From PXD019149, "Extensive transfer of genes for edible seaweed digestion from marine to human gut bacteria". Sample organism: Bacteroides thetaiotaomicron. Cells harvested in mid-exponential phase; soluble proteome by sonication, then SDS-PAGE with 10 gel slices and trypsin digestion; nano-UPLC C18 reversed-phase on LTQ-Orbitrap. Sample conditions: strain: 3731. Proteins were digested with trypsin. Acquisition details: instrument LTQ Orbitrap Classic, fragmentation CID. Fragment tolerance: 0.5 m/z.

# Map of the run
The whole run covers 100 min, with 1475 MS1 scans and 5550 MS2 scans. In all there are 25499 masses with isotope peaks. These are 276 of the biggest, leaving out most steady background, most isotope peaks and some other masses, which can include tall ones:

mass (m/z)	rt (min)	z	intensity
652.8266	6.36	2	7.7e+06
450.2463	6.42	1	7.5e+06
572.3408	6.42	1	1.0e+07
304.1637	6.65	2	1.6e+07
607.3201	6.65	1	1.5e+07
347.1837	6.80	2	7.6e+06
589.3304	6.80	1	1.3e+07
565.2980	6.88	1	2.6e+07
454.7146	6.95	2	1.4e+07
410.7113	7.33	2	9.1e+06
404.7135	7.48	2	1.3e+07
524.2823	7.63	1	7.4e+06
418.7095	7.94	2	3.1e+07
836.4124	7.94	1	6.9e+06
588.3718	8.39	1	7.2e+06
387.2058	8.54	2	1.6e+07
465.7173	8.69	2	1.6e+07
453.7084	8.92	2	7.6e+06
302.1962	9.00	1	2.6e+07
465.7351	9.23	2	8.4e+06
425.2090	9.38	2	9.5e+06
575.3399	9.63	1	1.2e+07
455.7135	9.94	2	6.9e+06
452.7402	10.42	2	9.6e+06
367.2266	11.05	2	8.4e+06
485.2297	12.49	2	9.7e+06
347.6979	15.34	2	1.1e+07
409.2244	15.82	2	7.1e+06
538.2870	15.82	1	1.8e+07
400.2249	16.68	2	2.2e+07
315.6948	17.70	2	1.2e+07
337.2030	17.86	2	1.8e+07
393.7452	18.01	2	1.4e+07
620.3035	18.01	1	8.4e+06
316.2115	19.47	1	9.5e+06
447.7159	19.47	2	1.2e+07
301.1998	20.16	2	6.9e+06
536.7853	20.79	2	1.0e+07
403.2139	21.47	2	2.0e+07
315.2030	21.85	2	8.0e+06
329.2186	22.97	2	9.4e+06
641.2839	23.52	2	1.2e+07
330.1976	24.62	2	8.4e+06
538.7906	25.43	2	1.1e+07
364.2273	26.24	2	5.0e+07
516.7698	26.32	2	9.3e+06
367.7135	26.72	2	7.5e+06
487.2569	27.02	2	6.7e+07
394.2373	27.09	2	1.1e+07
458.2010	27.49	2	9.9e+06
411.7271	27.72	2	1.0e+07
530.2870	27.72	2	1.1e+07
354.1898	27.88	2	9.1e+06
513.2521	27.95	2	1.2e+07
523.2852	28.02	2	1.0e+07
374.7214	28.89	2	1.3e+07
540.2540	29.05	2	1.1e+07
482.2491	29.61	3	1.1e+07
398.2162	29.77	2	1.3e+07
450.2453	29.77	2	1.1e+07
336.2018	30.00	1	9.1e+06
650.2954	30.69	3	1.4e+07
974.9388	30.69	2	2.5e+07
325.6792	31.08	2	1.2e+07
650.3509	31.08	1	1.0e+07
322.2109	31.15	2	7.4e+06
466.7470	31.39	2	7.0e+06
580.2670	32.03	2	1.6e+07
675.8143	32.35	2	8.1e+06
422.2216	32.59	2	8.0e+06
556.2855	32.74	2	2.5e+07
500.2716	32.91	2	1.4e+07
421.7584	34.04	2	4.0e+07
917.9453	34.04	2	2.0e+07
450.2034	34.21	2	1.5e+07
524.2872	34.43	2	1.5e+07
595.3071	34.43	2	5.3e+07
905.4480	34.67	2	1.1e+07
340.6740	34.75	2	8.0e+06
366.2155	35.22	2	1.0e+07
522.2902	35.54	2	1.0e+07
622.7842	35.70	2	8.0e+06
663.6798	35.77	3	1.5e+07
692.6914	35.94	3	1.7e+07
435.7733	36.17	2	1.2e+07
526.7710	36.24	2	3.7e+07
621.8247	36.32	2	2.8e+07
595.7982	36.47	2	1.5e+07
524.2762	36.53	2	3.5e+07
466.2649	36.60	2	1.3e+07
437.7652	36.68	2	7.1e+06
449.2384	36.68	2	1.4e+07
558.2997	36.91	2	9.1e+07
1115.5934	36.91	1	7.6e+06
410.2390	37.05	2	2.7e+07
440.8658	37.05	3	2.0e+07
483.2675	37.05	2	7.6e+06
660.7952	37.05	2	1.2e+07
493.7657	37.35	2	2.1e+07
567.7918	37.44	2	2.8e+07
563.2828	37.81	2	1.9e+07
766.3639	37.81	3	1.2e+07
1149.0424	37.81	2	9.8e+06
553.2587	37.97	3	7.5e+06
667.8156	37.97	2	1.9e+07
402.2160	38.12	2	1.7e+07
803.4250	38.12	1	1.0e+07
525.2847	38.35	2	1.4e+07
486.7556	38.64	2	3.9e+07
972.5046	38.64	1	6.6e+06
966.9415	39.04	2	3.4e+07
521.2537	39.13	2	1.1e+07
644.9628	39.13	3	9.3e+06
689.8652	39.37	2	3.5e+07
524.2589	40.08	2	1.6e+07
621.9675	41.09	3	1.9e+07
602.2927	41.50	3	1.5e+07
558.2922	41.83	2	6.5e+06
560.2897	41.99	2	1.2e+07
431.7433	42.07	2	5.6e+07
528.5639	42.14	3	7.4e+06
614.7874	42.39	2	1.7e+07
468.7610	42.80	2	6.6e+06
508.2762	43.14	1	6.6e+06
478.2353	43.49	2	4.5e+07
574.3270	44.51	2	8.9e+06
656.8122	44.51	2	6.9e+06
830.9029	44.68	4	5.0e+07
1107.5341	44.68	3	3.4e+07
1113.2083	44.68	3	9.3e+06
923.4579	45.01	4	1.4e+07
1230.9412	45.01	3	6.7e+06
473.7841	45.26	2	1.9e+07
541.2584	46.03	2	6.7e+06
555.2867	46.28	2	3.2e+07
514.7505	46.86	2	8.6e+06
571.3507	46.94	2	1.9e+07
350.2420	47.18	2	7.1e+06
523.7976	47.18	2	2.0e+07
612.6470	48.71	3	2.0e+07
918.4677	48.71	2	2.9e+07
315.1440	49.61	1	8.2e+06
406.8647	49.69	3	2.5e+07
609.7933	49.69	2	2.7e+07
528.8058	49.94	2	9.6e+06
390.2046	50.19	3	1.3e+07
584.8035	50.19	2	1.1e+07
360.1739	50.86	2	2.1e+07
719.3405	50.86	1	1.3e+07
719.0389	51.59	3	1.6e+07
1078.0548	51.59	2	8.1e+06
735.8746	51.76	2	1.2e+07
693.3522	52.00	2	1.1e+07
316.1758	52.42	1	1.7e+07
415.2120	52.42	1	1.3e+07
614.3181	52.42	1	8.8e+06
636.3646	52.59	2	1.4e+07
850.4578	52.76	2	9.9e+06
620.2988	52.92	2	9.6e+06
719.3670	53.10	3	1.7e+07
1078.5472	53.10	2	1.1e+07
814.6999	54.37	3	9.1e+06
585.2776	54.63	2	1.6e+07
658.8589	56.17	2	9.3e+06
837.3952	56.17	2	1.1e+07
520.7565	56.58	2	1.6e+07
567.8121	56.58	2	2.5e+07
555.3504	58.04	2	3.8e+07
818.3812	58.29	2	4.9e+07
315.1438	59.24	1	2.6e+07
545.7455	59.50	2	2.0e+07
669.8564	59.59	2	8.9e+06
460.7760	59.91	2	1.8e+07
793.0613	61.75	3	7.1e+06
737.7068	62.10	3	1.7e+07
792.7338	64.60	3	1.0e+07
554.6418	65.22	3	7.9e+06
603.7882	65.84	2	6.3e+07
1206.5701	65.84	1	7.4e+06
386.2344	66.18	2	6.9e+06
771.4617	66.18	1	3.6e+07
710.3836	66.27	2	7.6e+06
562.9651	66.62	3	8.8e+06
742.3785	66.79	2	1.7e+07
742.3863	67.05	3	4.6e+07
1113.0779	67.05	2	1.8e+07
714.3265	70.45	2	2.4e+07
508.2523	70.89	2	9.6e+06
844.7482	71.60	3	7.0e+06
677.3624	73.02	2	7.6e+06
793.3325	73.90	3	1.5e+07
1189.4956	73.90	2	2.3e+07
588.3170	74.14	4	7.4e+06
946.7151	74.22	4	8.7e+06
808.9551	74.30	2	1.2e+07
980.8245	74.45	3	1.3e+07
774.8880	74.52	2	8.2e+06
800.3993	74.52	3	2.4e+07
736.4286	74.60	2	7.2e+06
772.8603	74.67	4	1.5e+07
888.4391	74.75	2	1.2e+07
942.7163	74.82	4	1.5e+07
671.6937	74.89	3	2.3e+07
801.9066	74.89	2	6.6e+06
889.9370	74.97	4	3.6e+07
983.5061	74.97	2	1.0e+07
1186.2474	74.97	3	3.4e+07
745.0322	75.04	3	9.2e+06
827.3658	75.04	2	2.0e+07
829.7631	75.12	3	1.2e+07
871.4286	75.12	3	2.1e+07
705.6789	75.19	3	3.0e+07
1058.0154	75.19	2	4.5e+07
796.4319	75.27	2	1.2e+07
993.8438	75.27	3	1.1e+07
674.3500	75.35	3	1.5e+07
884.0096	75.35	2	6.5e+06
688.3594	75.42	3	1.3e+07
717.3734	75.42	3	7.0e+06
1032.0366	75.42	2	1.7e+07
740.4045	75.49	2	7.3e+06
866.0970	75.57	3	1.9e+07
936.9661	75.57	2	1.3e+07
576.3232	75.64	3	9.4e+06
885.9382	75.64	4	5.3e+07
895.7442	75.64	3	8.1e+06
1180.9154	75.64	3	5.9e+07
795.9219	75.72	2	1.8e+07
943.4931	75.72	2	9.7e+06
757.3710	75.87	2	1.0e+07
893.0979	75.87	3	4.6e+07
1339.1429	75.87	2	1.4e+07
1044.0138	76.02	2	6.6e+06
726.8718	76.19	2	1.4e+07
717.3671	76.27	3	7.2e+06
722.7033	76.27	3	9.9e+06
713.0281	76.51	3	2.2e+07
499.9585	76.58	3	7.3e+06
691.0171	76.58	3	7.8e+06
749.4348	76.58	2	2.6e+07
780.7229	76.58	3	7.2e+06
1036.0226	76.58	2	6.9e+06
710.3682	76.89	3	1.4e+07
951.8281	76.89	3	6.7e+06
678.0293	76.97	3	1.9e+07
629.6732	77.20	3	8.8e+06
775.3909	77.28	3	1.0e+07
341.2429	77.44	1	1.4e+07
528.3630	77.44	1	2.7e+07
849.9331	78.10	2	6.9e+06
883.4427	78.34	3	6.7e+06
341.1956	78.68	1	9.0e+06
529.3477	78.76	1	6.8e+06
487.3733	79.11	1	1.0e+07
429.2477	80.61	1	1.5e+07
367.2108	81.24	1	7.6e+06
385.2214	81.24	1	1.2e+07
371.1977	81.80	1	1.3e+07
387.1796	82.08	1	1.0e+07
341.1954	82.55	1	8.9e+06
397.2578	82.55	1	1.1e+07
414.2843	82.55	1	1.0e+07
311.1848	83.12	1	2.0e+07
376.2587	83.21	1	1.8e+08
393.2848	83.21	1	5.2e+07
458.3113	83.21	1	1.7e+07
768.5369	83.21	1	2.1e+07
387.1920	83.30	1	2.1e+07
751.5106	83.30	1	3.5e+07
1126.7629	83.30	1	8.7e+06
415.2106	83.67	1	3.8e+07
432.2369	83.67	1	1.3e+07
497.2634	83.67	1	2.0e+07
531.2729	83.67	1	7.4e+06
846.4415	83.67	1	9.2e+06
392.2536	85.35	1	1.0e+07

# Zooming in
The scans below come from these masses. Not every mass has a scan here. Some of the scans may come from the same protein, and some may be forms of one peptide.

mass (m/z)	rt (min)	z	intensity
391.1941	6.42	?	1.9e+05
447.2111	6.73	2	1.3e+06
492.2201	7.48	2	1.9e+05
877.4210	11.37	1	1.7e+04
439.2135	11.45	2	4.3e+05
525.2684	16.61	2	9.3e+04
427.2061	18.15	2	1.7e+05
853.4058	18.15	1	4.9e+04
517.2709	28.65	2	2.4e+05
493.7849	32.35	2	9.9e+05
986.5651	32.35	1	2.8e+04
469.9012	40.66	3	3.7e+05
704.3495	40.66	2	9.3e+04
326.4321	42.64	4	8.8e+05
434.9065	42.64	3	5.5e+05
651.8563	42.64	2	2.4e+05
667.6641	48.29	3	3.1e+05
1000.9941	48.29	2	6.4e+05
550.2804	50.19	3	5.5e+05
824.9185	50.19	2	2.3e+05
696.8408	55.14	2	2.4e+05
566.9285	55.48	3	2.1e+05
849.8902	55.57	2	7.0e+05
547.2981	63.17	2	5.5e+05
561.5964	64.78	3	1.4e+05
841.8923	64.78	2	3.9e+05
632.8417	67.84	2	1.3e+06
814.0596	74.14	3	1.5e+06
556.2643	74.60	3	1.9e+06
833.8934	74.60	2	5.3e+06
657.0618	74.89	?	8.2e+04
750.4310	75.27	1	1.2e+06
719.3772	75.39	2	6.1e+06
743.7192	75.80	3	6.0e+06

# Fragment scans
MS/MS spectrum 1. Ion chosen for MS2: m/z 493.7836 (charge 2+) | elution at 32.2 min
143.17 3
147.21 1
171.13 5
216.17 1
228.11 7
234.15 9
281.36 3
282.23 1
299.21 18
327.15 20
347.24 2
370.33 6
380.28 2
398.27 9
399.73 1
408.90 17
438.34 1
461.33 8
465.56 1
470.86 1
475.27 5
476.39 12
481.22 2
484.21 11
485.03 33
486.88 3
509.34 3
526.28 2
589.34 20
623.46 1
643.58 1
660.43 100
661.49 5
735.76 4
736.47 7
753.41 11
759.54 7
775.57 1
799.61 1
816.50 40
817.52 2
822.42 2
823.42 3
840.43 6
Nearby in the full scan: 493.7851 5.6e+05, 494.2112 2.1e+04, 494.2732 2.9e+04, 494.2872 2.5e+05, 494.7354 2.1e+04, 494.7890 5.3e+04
Possible identities:
1. GLGVAQNLSK (0.99)
Source protein: a variant or close relative of SusD/RagB family nutrient-binding outer membrane lipoprotein (DW780_28520, A0A414H6C8)
Peak labels:
143.17 a2
171.13 b2
228.11 b3
234.15 y2
299.21 a4
327.15 b4
347.24 y3
370.33 a5
398.27 b5
408.90 y8++
461.33 y4
485.03 precursor-H2O++
509.34 b6-NH3
526.28 b6
589.34 y5
660.43 y6
661.49 y6 13C
736.47 b8-NH3
753.41 b8
759.54 y7
816.50 y8
817.52 y8 13C
822.42 b9-H2O
823.42 b9-NH3
840.43 b9

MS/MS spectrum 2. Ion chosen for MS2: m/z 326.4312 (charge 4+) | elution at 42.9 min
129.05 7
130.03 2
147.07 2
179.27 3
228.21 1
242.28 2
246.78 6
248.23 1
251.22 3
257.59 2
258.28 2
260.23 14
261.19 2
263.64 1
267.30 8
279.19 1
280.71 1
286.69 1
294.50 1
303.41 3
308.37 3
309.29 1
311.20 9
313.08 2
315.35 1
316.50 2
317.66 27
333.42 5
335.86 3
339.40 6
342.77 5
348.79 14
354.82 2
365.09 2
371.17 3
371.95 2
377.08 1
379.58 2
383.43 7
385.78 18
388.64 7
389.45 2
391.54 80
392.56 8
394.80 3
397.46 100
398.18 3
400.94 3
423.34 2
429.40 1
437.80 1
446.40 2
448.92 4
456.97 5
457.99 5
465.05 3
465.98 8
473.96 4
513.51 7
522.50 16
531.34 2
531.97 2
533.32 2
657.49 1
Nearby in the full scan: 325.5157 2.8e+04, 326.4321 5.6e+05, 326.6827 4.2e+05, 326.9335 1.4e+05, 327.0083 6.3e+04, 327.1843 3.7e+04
Possible identities:
1. IKDYIHSGEIK (0.99)
Source protein: Biopolymer transporter ExbB (tolQ_1, A0A0P0F9W5)
Peak labels:
147.07 y1
260.23 y2
267.30 y5++
317.66 b5++
335.86 y6++
348.79 b9+++ or y9-H2O+++
385.78 b6++
397.46 y10+++
473.96 y8++
522.50 b9++ or y9-H2O++

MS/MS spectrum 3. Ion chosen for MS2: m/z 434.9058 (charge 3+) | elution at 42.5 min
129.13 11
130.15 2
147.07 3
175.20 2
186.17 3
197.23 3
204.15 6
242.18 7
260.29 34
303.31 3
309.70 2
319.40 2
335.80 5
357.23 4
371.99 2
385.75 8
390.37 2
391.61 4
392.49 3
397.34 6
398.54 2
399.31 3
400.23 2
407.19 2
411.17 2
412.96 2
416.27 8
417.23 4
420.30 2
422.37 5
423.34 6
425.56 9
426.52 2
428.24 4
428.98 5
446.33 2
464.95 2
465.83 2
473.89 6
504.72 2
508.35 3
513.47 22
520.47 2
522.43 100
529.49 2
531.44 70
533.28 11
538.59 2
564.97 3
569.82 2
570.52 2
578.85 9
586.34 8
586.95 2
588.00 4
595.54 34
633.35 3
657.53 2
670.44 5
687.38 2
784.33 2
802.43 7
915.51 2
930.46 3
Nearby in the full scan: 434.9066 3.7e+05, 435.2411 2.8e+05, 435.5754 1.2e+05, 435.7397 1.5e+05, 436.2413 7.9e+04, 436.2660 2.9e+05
Same neutral mass as scan 2, at another charge and at about the same time. Shared peaks include scan 2's b6++, y1, y2, y6++ and y8++.
Possible identities:
1. IKDYIHSGEIK (0.99)
Source protein: Biopolymer transporter ExbB (tolQ_1, A0A0P0F9W5)
Peak labels:
129.13 y1-H2O
147.07 y1
260.29 y2
335.80 y6++
357.23 b3
385.75 b6++
428.24 y4-H2O
473.89 y8++
513.47 b9-H2O++
520.47 b4
522.43 b9++
531.44 y9++
533.28 y5
578.85 b10++
586.34 y10-H2O++
595.54 y10++
633.35 b5
670.44 y6

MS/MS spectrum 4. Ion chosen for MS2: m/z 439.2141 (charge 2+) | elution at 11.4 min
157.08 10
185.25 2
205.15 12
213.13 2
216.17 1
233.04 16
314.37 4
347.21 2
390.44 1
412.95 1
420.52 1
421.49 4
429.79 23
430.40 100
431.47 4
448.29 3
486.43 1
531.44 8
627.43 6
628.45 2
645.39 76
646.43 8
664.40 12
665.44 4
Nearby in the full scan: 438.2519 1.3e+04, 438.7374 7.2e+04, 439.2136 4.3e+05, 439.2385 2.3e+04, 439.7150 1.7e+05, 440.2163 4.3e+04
Possible identities:
1. TMNTPSAR (0.90)
Source protein: Biopolymer transporter ExbB (tolQ_1, A0A0P0F9W5)
Peak labels:
157.08 y1-H2O
205.15 a2
233.04 b2
314.37 y6-H2O++
347.21 b3
448.29 b4
531.44 y5
627.43 y6-H2O
645.39 y6
646.43 y6 13C

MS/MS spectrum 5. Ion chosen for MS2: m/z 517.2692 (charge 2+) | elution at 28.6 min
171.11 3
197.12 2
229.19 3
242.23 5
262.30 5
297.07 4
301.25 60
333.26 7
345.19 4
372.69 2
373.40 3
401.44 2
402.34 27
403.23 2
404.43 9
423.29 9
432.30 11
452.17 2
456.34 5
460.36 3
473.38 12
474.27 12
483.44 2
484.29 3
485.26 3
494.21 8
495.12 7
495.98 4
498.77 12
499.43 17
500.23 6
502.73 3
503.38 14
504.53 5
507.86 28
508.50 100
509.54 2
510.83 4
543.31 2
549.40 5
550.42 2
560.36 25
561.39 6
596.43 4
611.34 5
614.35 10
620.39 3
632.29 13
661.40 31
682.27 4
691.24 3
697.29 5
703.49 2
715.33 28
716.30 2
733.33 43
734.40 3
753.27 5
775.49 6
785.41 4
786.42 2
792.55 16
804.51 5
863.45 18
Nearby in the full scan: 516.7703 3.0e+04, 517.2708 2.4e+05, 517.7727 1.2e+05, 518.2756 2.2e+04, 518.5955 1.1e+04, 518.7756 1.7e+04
Possible identities:
1. GLAMTSATPGK (0.99)
Source protein: Probable GTP-binding protein EngB (engB, Q8A8T4)
Peak labels:
171.11 b2
242.23 b3
301.25 y3
345.19 a4
373.40 b4
402.34 y4
403.23 y4 13C
423.29 y9-H2O++
432.30 y9++
473.38 y5
508.50 precursor-H2O++
560.36 y6
614.35 b7-H2O
632.29 b7
661.40 y7
715.33 b8-H2O
716.30 b8-H2O 13C
733.33 b8
734.40 b8 13C
775.49 y8-NH3
792.55 y8
863.45 y9

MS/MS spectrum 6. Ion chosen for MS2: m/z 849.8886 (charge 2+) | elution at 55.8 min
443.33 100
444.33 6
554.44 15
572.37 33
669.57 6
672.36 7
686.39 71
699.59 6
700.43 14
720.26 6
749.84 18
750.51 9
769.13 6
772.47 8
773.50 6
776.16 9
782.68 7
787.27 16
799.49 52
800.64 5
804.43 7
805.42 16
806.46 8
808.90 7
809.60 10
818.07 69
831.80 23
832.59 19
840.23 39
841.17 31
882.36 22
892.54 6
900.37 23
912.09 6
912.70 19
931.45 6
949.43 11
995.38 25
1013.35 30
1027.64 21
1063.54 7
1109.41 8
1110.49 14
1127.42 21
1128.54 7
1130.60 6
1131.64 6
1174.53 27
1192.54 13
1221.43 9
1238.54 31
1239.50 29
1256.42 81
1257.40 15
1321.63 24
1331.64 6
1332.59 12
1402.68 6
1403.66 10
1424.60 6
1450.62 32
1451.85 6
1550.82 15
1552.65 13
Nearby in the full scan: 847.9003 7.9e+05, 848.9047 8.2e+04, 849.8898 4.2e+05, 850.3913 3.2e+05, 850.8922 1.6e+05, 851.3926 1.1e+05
Possible identities:
1. TM[Oxidation]EFM[Oxidation]DLLNEPAQK (0.99)
Source protein: Biopolymer transporter ExbB (tolQ_1, A0A0P0F9W5)
Peak labels:
443.33 y4
444.33 y4 13C
554.44 y5-H2O
572.37 y5
672.36 b5
686.39 y6
769.13 b6-H2O
787.27 b6
799.49 y7
800.64 y7 13C
882.36 b7-H2O
900.37 b7
912.70 y8
995.38 b8-H2O
1013.35 b8
1027.64 y9
1109.41 b9-H2O
1110.49 b9-NH3
1127.42 b9
1128.54 b9 13C
1174.53 y10
1238.54 b10-H2O
1256.42 b10
1257.40 b10 13C
1321.63 y11
1424.60 b12
1450.62 y12
1552.65 b13

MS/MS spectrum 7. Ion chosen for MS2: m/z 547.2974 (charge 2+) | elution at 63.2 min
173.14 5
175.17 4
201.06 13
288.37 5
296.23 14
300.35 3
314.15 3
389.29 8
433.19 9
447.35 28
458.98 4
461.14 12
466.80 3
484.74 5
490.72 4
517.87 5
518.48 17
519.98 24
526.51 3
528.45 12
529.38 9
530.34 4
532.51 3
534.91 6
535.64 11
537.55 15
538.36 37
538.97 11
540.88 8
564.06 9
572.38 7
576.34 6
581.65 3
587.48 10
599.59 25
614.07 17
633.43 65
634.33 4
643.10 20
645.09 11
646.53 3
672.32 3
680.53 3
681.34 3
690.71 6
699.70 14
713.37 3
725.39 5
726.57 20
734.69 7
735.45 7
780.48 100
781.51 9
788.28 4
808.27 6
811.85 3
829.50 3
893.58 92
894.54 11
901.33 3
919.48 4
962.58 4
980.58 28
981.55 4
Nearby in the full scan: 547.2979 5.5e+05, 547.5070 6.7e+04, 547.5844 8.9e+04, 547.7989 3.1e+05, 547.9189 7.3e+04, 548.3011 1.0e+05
Possible identities:
1. ISLFDETIR (0.99)
Source protein: DUF2461 domain-containing protein (BatF92_22210, A0A679H786)
Peak labels:
173.14 a2
175.17 y1
201.06 b2
288.37 y2
296.23 b3-H2O
314.15 b3
389.29 y3
447.35 y7++
518.48 y4
538.36 precursor-H2O++
576.34 b5
633.43 y5
634.33 y5 13C
780.48 y6
781.51 y6 13C
893.58 y7
894.54 y7 13C
919.48 b8
962.58 y8-H2O
980.58 y8
981.55 y8 13C

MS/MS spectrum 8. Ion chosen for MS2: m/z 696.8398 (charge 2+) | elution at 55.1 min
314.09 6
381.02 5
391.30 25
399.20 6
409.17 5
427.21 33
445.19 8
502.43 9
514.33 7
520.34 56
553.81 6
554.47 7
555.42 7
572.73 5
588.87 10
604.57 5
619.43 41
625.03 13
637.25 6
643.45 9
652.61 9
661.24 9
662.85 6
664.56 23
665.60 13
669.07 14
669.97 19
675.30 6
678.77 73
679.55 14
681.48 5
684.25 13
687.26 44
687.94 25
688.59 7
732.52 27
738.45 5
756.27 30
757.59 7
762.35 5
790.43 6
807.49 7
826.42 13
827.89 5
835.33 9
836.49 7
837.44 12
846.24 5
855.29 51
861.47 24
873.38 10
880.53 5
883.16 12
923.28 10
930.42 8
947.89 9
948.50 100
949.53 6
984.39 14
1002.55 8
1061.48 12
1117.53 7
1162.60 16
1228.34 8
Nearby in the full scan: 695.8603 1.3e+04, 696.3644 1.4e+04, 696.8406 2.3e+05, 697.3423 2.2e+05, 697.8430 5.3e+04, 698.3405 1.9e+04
Possible identities:
1. ETTISELVEDEK (0.99)
Source protein: Plasmid pRiA4b ORF-3 family protein (DW780_17685, A0A0P0FQ79)
Peak labels:
314.09 b3-H2O
391.30 y3
427.21 b4-H2O
445.19 b4
514.33 b5-H2O
520.34 y4
619.43 y5
643.45 b6-H2O
661.24 b6
687.94 precursor-H2O++
732.52 y6
861.47 y7
873.38 b8
930.42 y8-H2O
948.50 y8
949.53 y8 13C
1002.55 b9
1061.48 y9
1117.53 b10
1162.60 y10

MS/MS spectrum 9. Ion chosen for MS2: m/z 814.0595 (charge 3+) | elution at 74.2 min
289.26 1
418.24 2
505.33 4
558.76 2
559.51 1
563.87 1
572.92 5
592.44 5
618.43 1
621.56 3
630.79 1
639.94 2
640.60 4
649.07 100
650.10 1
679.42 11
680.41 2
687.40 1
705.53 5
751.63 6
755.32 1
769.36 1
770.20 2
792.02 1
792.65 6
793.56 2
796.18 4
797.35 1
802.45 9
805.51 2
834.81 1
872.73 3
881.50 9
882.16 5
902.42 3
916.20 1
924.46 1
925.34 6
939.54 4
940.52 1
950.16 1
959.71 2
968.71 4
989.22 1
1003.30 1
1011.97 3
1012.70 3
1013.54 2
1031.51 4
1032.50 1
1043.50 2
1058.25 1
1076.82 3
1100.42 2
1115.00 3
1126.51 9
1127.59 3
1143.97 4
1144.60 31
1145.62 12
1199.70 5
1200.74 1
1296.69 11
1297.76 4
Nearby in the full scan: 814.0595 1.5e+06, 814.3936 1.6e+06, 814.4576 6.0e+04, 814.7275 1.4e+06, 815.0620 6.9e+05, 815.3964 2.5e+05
Possible identities:
1. ELSKEWEELPPYFISSSENR (0.99)
Source protein: Probable GTP-binding protein EngB (engB, Q8A8T4)
Peak labels:
418.24 y3
505.33 y4
572.92 b9++
592.44 y5
621.56 b10++
639.94 y11-H2O++
649.07 y11++
679.42 y6
680.41 y6 13C
705.53 y12++
751.63 b12++
881.50 b14++
902.42 b7
939.54 y8
940.52 y8 13C
968.71 b16++
1031.51 b8
1032.50 b8 13C
1076.82 b18++
1126.51 b9-H2O
1144.60 b9
1145.62 b9 13C
1199.70 y10
1200.74 y10 13C
1296.69 y11
1297.76 y11 13C

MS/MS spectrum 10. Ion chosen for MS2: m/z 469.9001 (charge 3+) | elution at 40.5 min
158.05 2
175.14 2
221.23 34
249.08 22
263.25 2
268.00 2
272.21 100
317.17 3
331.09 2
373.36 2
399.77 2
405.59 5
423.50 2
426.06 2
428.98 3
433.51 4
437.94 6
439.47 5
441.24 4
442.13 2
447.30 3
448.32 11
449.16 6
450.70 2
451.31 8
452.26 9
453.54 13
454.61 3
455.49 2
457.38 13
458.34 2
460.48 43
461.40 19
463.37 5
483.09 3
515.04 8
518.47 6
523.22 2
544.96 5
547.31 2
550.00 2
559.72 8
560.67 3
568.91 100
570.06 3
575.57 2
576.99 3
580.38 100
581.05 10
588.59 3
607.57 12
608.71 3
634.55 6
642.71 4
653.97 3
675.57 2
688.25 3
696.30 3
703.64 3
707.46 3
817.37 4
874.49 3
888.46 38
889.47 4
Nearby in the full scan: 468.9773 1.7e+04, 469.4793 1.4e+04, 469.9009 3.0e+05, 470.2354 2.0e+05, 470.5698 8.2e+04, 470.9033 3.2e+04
Possible identities:
1. TFAEKPAEFDPR (0.99)
Source protein: Class II fructose-1,6-bisphosphate aldolase (fda, A0A0P0FIY7)
Peak labels:
175.14 y1
221.23 a2
249.08 b2
272.21 y2
373.36 b7++
544.96 y9++
559.72 b10-H2O++
568.91 b10++
580.38 y10++
653.97 y11++
874.49 b8

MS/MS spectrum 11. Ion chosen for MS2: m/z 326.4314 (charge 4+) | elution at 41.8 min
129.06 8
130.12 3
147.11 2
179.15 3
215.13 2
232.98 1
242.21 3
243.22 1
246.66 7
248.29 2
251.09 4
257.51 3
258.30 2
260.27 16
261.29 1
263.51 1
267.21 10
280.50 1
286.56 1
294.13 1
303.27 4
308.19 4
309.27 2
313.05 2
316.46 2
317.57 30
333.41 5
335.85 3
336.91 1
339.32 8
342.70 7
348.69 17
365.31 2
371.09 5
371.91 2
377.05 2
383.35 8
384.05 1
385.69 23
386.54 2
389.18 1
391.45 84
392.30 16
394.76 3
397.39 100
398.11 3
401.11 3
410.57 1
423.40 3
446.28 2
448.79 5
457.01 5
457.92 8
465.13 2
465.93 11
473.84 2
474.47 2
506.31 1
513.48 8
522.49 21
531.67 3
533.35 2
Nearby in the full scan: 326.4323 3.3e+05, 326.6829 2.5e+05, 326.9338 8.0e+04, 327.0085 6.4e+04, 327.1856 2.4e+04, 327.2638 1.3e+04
Same precursor as scan 2. Recurring here: that scan's b5++, b6++, y2, y5++ and y10+++.
Possible identities:
1. IKDYIHSGEIK (0.99)
Source protein: Biopolymer transporter ExbB (tolQ_1, A0A0P0F9W5)
Peak labels:
260.27 y2
267.21 y5++
317.57 b5++
348.69 b9+++ or y9-H2O+++
385.69 b6++
397.39 y10+++
513.48 b9-H2O++
522.49 b9++ or y9-H2O++
533.35 y5

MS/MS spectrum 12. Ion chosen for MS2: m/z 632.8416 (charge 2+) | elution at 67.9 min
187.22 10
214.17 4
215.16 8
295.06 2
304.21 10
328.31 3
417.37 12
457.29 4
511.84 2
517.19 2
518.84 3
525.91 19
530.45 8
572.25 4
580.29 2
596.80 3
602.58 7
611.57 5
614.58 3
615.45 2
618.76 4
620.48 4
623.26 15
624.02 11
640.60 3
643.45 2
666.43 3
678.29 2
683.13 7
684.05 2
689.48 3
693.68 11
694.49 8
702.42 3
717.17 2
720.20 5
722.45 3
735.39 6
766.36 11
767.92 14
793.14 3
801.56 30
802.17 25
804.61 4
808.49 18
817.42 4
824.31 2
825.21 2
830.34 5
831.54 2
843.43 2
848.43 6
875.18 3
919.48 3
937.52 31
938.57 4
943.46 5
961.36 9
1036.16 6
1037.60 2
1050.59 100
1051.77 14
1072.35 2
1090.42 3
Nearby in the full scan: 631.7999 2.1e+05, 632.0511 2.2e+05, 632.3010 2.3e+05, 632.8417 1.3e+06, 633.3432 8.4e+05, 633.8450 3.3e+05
Possible identities:
1. TIIEDYILER (0.99)
Source protein: Probable GTP-binding protein EngB (engB, Q8A8T4)
Peak labels:
187.22 a2
215.16 b2
304.21 y2
328.31 b3
417.37 y3
457.29 b4
525.91 y8++
530.45 y4
572.25 b5
735.39 b6
808.49 y6
848.43 b7
919.48 y7-H2O
937.52 y7
938.57 y7 13C
943.46 b8-H2O
1050.59 y8
1051.77 y8 13C

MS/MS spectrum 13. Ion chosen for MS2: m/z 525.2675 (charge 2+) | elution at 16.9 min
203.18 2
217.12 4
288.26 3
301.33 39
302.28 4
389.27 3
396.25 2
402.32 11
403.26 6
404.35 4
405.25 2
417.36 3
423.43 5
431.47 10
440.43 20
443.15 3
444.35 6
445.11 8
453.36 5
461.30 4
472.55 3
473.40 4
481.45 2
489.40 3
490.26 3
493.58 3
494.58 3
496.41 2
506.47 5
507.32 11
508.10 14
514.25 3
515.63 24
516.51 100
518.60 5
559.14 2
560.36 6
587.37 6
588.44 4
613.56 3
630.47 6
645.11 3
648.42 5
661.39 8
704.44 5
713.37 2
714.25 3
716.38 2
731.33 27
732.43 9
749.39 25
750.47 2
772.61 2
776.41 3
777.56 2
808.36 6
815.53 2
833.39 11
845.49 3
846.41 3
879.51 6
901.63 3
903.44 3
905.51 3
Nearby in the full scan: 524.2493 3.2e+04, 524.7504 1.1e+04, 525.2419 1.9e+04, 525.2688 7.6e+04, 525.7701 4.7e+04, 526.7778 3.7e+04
Against scan 5, the neutral mass is about 16.00 Da heavier. Recurring here: scan 5's y3, y4, y5, y6 and y7. Moved by the same mass: scan 5's b4 to 389.27, b7 to 648.42, b8 to 749.39, y8 to 808.36, y9 to 879.51.
Possible identities:
1. GLAM[Oxidation]TSATPGK (0.99)
Source protein: Probable GTP-binding protein EngB (engB, Q8A8T4)
Peak labels:
301.33 y3
389.27 b4
402.32 y4
431.47 y9-H2O++
440.43 y9++
473.40 y5
490.26 b5
516.51 precursor-H2O++
560.36 y6
648.42 b7
661.39 y7
731.33 b8-H2O
732.43 b8-H2O 13C
749.39 b8
750.47 b8 13C
808.36 y8
846.41 b9
879.51 y9
903.44 b10

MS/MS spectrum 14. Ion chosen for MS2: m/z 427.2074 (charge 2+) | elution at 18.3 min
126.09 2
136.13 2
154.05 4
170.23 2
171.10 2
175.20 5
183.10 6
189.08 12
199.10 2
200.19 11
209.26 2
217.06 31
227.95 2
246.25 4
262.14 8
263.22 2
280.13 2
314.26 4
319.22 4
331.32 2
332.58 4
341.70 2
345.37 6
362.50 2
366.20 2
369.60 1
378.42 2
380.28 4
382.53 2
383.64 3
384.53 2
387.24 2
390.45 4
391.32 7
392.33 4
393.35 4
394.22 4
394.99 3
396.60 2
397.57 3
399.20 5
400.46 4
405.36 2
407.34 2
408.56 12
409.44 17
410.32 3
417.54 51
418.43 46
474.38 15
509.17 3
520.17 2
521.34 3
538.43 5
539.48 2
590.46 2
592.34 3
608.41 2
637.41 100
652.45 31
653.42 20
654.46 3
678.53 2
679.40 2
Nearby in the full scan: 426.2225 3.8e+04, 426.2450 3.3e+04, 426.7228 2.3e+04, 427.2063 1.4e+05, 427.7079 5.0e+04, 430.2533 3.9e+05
Possible identities:
1. SEYEVAR (0.99)
Source protein: DUF2461 domain-containing protein (BatF92_22210, A0A679H786)
Peak labels:
136.13 imm. Y
175.20 y1
189.08 a2
199.10 b2-H2O
217.06 b2
246.25 y2
345.37 y3
380.28 b3
474.38 y4
509.17 b4
608.41 b5
637.41 y5

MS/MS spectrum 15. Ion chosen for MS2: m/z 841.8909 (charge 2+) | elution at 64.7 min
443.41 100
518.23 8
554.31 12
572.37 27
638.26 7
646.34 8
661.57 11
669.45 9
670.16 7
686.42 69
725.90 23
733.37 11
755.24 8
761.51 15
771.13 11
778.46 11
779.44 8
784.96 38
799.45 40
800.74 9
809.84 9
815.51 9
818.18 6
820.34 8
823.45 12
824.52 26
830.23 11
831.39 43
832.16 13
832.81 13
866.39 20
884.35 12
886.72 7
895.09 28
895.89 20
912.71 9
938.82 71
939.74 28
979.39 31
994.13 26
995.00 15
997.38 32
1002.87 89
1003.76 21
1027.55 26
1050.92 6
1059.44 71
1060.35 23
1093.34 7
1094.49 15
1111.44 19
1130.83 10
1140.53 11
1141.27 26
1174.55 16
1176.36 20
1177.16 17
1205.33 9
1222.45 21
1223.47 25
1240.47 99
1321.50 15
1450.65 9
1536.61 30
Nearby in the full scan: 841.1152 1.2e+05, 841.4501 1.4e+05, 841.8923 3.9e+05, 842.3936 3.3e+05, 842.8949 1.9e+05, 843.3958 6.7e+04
Relative to scan 6, this peptide measures about 16.00 Da lighter. Recurring here: scan 6's y5, y6, y7, y8, y9, y10, y11 and y12. Shifted by that mass: scan 6's b6 to 771.13, b7 to 884.35, b8 to 997.38, b9 to 1111.44, b10 to 1240.47.
Possible identities:
1. TMEFM[Oxidation]DLLNEPAQK (0.99)
Source protein: Biopolymer transporter ExbB (tolQ_1, A0A0P0F9W5)
Peak labels:
443.41 y4
554.31 y5-H2O
572.37 y5
638.26 b5-H2O
661.57 y11++
686.42 y6
725.90 y12++
771.13 b6
799.45 y7
832.81 precursor-H2O++
866.39 b7-H2O
884.35 b7
912.71 y8
979.39 b8-H2O
997.38 b8
1027.55 y9
1093.34 b9-H2O
1094.49 b9-NH3
1111.44 b9
1174.55 y10
1222.45 b10-H2O
1223.47 b10-NH3
1240.47 b10
1321.50 y11
1450.65 y12
1536.61 b13

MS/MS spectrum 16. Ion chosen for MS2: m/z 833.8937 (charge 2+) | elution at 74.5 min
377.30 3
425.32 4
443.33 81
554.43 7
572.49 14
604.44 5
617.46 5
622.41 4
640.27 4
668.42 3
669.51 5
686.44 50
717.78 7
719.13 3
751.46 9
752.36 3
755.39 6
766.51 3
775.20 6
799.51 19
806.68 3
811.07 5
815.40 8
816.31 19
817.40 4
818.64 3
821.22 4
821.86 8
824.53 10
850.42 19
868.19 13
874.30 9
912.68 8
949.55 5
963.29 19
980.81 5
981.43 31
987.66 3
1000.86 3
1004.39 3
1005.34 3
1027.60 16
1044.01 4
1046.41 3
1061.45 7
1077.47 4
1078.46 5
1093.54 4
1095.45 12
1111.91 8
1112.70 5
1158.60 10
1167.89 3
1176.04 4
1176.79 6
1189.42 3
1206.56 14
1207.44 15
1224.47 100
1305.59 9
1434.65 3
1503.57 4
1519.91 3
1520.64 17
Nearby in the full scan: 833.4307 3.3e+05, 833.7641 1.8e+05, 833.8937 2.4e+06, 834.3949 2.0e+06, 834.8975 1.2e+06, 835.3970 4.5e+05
Against scan 15, the neutral mass is about 15.99 Da lighter. Recurring here: that scan's y4, y5, y6, y7, y8 and y9. Shifted by that mass: scan 15's b6 to 755.39, b7 to 868.19, b8 to 981.43, b9 to 1095.45, b10 to 1224.47.
Possible identities:
1. TMEFMDLLNEPAQK (0.99)
Source protein: Biopolymer transporter ExbB (tolQ_1, A0A0P0F9W5)
Peak labels:
425.32 y4-H2O
443.33 y4
554.43 y5-H2O
572.49 y5
622.41 b5-H2O
640.27 b5
668.42 y6-H2O
686.44 y6
755.39 b6
799.51 y7
850.42 b7-H2O
868.19 b7
912.68 y8
963.29 b8-H2O
981.43 b8
1027.60 y9
1077.47 b9-H2O
1078.46 b9-NH3
1095.45 b9
1158.60 y10
1206.56 b10-H2O
1207.44 b10-NH3
1224.47 b10
1305.59 y11
1434.65 y12
1503.57 b13-NH3
1520.64 b13

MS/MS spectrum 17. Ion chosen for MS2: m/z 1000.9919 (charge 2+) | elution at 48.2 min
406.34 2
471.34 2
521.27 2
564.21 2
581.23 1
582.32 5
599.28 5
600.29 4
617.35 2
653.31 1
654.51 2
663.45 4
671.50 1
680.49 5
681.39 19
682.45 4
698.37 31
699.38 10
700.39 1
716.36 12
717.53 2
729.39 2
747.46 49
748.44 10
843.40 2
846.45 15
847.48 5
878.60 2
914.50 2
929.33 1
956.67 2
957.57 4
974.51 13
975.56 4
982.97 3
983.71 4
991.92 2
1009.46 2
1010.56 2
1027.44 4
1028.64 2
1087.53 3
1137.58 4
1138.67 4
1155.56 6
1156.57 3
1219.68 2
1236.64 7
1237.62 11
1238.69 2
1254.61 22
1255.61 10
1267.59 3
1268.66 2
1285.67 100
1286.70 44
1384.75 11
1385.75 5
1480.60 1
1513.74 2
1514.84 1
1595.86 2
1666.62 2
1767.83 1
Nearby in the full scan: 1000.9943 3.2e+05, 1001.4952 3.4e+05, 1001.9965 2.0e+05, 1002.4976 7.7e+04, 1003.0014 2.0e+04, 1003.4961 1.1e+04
Possible identities:
1. SGTAGNEVPTLQVPEDATSK (0.99)
Source protein: SusD/RagB family nutrient-binding outer membrane lipoprotein (DW780_28520, A0A414H6C8)
Peak labels:
521.27 y5
599.28 b7-H2O
698.37 b8-H2O
716.36 b8
717.53 b8 13C
747.46 y7
748.44 y7 13C
846.45 y8
847.48 y8 13C
974.51 y9
975.56 y9 13C
1009.46 b11-H2O
1027.44 b11
1087.53 y10
1137.58 b12-H2O
1155.56 b12
1156.57 b12 13C
1236.64 b13-H2O
1237.62 b13-NH3
1238.69 b13-NH3 13C
1254.61 b13
1255.61 b13 13C
1267.59 y12-H2O
1285.67 y12
1286.70 y12 13C
1384.75 y13
1385.75 y13 13C
1767.83 b18

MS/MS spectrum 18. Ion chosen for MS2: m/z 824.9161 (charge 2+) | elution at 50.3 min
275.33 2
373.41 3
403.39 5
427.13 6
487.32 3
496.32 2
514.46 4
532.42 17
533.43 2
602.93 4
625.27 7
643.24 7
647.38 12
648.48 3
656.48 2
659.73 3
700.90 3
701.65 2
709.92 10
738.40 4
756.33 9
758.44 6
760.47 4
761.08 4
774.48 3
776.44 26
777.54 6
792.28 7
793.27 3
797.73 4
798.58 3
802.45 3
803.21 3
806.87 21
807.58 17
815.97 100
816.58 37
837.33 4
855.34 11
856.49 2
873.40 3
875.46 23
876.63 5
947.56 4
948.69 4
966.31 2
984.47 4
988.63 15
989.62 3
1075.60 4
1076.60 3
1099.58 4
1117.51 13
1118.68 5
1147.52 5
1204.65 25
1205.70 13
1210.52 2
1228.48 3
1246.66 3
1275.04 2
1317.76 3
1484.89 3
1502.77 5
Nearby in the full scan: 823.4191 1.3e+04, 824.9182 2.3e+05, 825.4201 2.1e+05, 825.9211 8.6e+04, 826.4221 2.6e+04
Compared with scan 8, this peptide measures about 256.15 Da heavier. Shared peaks include scan 8's b8. Shifted by that mass: scan 8's y3 to 647.38 (y5 here), y4 to 776.44 (y6 here), y5 to 875.46 (y7 here), y6 to 988.63 (y8 here), y8 to 1204.65 (y10 here).
Possible identities:
1. ETTISELVEDEKQK (0.99)
Source protein: Plasmid pRiA4b ORF-3 family protein (DW780_17685, A0A0P0FQ79)
Peak labels:
275.33 y2
403.39 y3
427.13 b4-H2O
532.42 y4 or b5
602.93 y10++
643.24 b6-H2O
647.38 y5
648.48 y5 13C
709.92 y12++
756.33 b7-H2O
758.44 y6-H2O
760.47 y13++
774.48 b7
776.44 y6
777.54 y6 13C
815.97 precursor-H2O++
855.34 b8-H2O
856.49 b8-H2O 13C
873.40 b8
875.46 y7
876.63 y7 13C
984.47 b9-H2O
988.63 y8
989.62 y8 13C
1117.51 b10 or y9
1204.65 y10
1205.70 y10 13C
1228.48 b11-H2O
1246.66 b11
1317.76 y11
1484.89 b13-H2O

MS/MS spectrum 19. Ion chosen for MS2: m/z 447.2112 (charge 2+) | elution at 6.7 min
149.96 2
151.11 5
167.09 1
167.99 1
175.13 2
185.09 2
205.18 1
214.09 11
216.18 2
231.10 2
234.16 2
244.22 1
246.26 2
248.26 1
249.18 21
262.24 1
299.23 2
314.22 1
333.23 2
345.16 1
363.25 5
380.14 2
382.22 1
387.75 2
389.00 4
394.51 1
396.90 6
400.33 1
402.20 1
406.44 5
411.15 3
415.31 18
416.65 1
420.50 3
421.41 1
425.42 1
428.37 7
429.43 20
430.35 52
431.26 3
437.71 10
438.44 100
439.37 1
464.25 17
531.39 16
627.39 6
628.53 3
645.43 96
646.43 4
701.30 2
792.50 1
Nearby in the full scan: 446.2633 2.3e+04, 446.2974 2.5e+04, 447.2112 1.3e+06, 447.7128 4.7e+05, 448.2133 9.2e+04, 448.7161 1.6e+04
Against scan 4, the neutral mass is about 15.99 Da heavier. Shared peaks include that scan's y5 and y6. Moved by the same mass: that scan's b2 to 249.18, b3 to 363.25, b4 to 464.25.
Possible identities:
1. TM[Oxidation]NTPSAR (0.99)
Source protein: Biopolymer transporter ExbB (tolQ_1, A0A0P0F9W5)
Peak labels:
175.13 y1
249.18 b2
363.25 b3
396.90 y7++
430.35 y4
431.26 y4 13C
438.44 precursor-H2O++
464.25 b4
531.39 y5
627.39 y6-H2O
628.53 y6-H2O 13C
645.43 y6
646.43 y6 13C

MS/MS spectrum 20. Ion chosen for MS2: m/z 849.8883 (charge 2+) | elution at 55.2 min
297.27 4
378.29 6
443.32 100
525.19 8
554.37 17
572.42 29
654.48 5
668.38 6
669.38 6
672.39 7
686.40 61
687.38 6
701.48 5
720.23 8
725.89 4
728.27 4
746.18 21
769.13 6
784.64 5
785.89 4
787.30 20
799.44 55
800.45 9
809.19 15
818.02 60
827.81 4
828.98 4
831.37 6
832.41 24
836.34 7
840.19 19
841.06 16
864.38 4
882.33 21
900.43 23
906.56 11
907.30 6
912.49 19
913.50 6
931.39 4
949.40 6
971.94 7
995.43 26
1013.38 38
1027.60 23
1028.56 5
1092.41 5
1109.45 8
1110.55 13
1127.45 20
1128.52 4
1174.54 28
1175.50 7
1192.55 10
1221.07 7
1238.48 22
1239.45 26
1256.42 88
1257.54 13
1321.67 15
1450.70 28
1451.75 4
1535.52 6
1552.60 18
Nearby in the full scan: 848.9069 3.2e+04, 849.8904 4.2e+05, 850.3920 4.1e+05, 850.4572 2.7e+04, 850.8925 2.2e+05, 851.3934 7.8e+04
Same precursor as scan 6. Shared peaks include scan 6's y5, y6, y7, y8, y9, y10, y11 and y12.
Possible identities:
1. TM[Oxidation]EFM[Oxidation]DLLNEPAQK (0.99)
Source protein: Biopolymer transporter ExbB (tolQ_1, A0A0P0F9W5)
Peak labels:
378.29 b3
443.32 y4
525.19 b4
554.37 y5-H2O
572.42 y5
668.38 y6-H2O
669.38 y6-NH3
672.39 b5
686.40 y6
687.38 y6 13C
725.89 y12++
769.13 b6-H2O
787.30 b6
799.44 y7
800.45 y7 13C
882.33 b7-H2O
900.43 b7
912.49 y8
913.50 y8 13C
995.43 b8-H2O
1013.38 b8
1027.60 y9
1028.56 y9 13C
1109.45 b9-H2O
1110.55 b9-NH3
1127.45 b9
1128.52 b9 13C
1174.54 y10
1175.50 y10 13C
1238.48 b10-H2O
1239.45 b10-NH3
1256.42 b10
1257.54 b10 13C
1321.67 y11
1450.70 y12
1451.75 y12 13C
1552.60 b13

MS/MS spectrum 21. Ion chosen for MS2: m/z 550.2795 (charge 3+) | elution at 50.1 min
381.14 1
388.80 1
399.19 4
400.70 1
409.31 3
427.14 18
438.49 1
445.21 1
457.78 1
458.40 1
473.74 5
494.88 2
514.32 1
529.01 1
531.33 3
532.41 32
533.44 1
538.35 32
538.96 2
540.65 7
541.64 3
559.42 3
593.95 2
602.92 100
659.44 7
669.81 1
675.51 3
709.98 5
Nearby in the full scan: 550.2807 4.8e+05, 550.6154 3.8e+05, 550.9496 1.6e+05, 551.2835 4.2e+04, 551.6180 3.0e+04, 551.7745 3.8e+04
Possible identities:
1. ETTISELVEDEKQK (0.99)
Source protein: Plasmid pRiA4b ORF-3 family protein (DW780_17685, A0A0P0FQ79)
Peak labels:
427.14 b4-H2O
494.88 y8++
532.41 y4
533.44 y4 13C
602.92 y10++
659.44 y11++
709.98 y12++

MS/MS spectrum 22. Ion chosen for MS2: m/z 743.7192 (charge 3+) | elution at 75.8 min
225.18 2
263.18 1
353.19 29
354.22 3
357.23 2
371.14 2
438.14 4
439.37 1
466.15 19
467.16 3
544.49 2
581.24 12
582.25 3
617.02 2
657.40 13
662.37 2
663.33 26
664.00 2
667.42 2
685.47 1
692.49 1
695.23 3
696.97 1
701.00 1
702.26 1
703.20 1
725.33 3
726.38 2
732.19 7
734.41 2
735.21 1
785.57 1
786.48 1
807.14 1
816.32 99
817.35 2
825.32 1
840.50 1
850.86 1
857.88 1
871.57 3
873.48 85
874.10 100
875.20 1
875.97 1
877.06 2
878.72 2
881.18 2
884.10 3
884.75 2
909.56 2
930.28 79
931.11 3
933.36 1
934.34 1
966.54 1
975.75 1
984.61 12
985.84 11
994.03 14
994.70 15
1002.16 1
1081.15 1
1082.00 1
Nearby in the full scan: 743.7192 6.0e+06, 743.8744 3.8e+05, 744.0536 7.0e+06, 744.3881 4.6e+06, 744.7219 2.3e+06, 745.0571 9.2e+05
Possible identities:
1. EIQIDPEATFLDFHEAILK (0.99)
Source protein: Plasmid pRiA4b ORF-3 family protein (DW780_17685, A0A0P0FQ79)
Peak labels:
353.19 b3-H2O
466.15 b4-H2O
581.24 b5-H2O
663.33 y17+++
816.32 y14++
873.48 y15++
930.28 y16++
994.03 y17++

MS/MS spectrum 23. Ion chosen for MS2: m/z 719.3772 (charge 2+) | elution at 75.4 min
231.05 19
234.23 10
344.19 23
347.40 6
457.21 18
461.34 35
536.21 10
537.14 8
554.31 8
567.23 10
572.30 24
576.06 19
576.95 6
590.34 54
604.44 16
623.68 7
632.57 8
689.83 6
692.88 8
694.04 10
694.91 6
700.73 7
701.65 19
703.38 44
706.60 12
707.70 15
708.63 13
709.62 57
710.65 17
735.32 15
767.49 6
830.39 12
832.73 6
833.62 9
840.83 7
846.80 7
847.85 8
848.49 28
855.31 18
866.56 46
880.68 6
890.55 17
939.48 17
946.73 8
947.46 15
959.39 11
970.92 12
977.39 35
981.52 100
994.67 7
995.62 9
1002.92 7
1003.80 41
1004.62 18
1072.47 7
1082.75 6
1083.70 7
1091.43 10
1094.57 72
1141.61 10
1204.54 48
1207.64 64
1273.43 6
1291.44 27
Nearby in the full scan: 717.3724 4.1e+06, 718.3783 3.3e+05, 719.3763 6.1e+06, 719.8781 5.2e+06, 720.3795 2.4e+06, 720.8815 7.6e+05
Possible identities:
1. TEILDYIENISK (0.99)
Source protein: Probable GTP-binding protein EngB (engB, Q8A8T4)
Peak labels:
231.05 b2
234.23 y2
344.19 b3
347.40 y3
457.21 b4
461.34 y4
554.31 b5-H2O
572.30 b5
590.34 y5
604.44 y10++
703.38 y6
735.32 b6
830.39 b7-H2O
848.49 b7 or y7-H2O
866.56 y7
959.39 b8-H2O
977.39 b8
981.52 y8
1091.43 b9
1094.57 y9
1204.54 b10
1207.64 y10

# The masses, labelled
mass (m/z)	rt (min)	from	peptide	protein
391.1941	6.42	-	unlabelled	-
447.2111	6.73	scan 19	TM[Oxidation]NTPSAR	Biopolymer transporter ExbB (A0A0P0F9W5)
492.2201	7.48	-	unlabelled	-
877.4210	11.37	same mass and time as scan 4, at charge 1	TMNTPSAR	Biopolymer transporter ExbB (A0A0P0F9W5)
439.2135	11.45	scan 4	TMNTPSAR	Biopolymer transporter ExbB (A0A0P0F9W5)
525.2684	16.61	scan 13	GLAM[Oxidation]TSATPGK	engB
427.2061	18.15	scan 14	SEYEVAR	DUF2461 domain-containing protein (A0A679H786)
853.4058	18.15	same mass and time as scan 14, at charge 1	SEYEVAR	DUF2461 domain-containing protein (A0A679H786)
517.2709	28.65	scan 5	GLAMTSATPGK	engB
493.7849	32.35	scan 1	GLGVAQNLSK	a variant or close relative of SusD/RagB family nutrient-binding outer membrane lipoprotein (A0A414H6C8)
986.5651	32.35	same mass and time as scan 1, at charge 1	GLGVAQNLSK	a variant or close relative of SusD/RagB family nutrient-binding outer membrane lipoprotein (A0A414H6C8)
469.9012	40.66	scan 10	TFAEKPAEFDPR	fda
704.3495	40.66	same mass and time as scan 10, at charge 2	TFAEKPAEFDPR	fda
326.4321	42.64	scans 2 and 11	IKDYIHSGEIK	Biopolymer transporter ExbB (A0A0P0F9W5)
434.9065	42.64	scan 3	IKDYIHSGEIK	Biopolymer transporter ExbB (A0A0P0F9W5)
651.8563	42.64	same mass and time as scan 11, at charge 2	IKDYIHSGEIK	Biopolymer transporter ExbB (A0A0P0F9W5)
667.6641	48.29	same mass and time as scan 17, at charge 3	SGTAGNEVPTLQVPEDATSK	SusD/RagB family nutrient-binding outer membrane lipoprotein (A0A414H6C8)
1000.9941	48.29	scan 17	SGTAGNEVPTLQVPEDATSK	SusD/RagB family nutrient-binding outer membrane lipoprotein (A0A414H6C8)
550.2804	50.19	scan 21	ETTISELVEDEKQK	Plasmid pRiA4b ORF-3 family protein (A0A0P0FQ79)
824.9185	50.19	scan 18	ETTISELVEDEKQK	Plasmid pRiA4b ORF-3 family protein (A0A0P0FQ79)
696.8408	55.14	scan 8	ETTISELVEDEK	Plasmid pRiA4b ORF-3 family protein (A0A0P0FQ79)
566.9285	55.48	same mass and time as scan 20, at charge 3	TM[Oxidation]EFM[Oxidation]DLLNEPAQK	Biopolymer transporter ExbB (A0A0P0F9W5)
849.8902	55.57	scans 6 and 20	TM[Oxidation]EFM[Oxidation]DLLNEPAQK	Biopolymer transporter ExbB (A0A0P0F9W5)
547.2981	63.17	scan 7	ISLFDETIR	DUF2461 domain-containing protein (A0A679H786)
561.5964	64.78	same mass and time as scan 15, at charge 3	TMEFM[Oxidation]DLLNEPAQK	Biopolymer transporter ExbB (A0A0P0F9W5)
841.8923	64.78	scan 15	TMEFM[Oxidation]DLLNEPAQK	Biopolymer transporter ExbB (A0A0P0F9W5)
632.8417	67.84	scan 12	TIIEDYILER	engB
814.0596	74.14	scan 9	ELSKEWEELPPYFISSSENR	engB
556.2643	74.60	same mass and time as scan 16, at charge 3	TMEFMDLLNEPAQK	Biopolymer transporter ExbB (A0A0P0F9W5)
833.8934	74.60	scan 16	TMEFMDLLNEPAQK	Biopolymer transporter ExbB (A0A0P0F9W5)
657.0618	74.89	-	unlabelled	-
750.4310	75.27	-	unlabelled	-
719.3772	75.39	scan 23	TEILDYIENISK	engB
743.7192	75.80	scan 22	EIQIDPEATFLDFHEAILK	Plasmid pRiA4b ORF-3 family protein (A0A0P0FQ79)

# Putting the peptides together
- Scans 1 and 17: 2 peptides of SusD/RagB family nutrient-binding outer membrane lipoprotein (DW780_28520, A0A414H6C8) or of its close relatives.
- Scans 2, 3, 4, 6, 11, 15, 16, 19 and 20: 3 peptides of Biopolymer transporter ExbB (tolQ_1, A0A0P0F9W5). These scans cover residues 81-91, 99-106 and 226-239 of its 239 residues.
- Scans 5, 9, 12, 13 and 23: 4 peptides of Probable GTP-binding protein EngB (engB, Q8A8T4). These scans cover residues 48-58, 94-103, 162-181 and 185-196 of its 202 residues.
- Scans 7 and 14: 2 peptides of DUF2461 domain-containing protein (BatF92_22210, A0A679H786). These scans cover residues 30-36 and 50-58 of its 224 residues.
- Scans 8, 18, 21 and 22: 3 peptides of Plasmid pRiA4b ORF-3 family protein (DW780_17685, A0A0P0FQ79). These scans cover residues 18-36 and 79-92 of its 184 residues.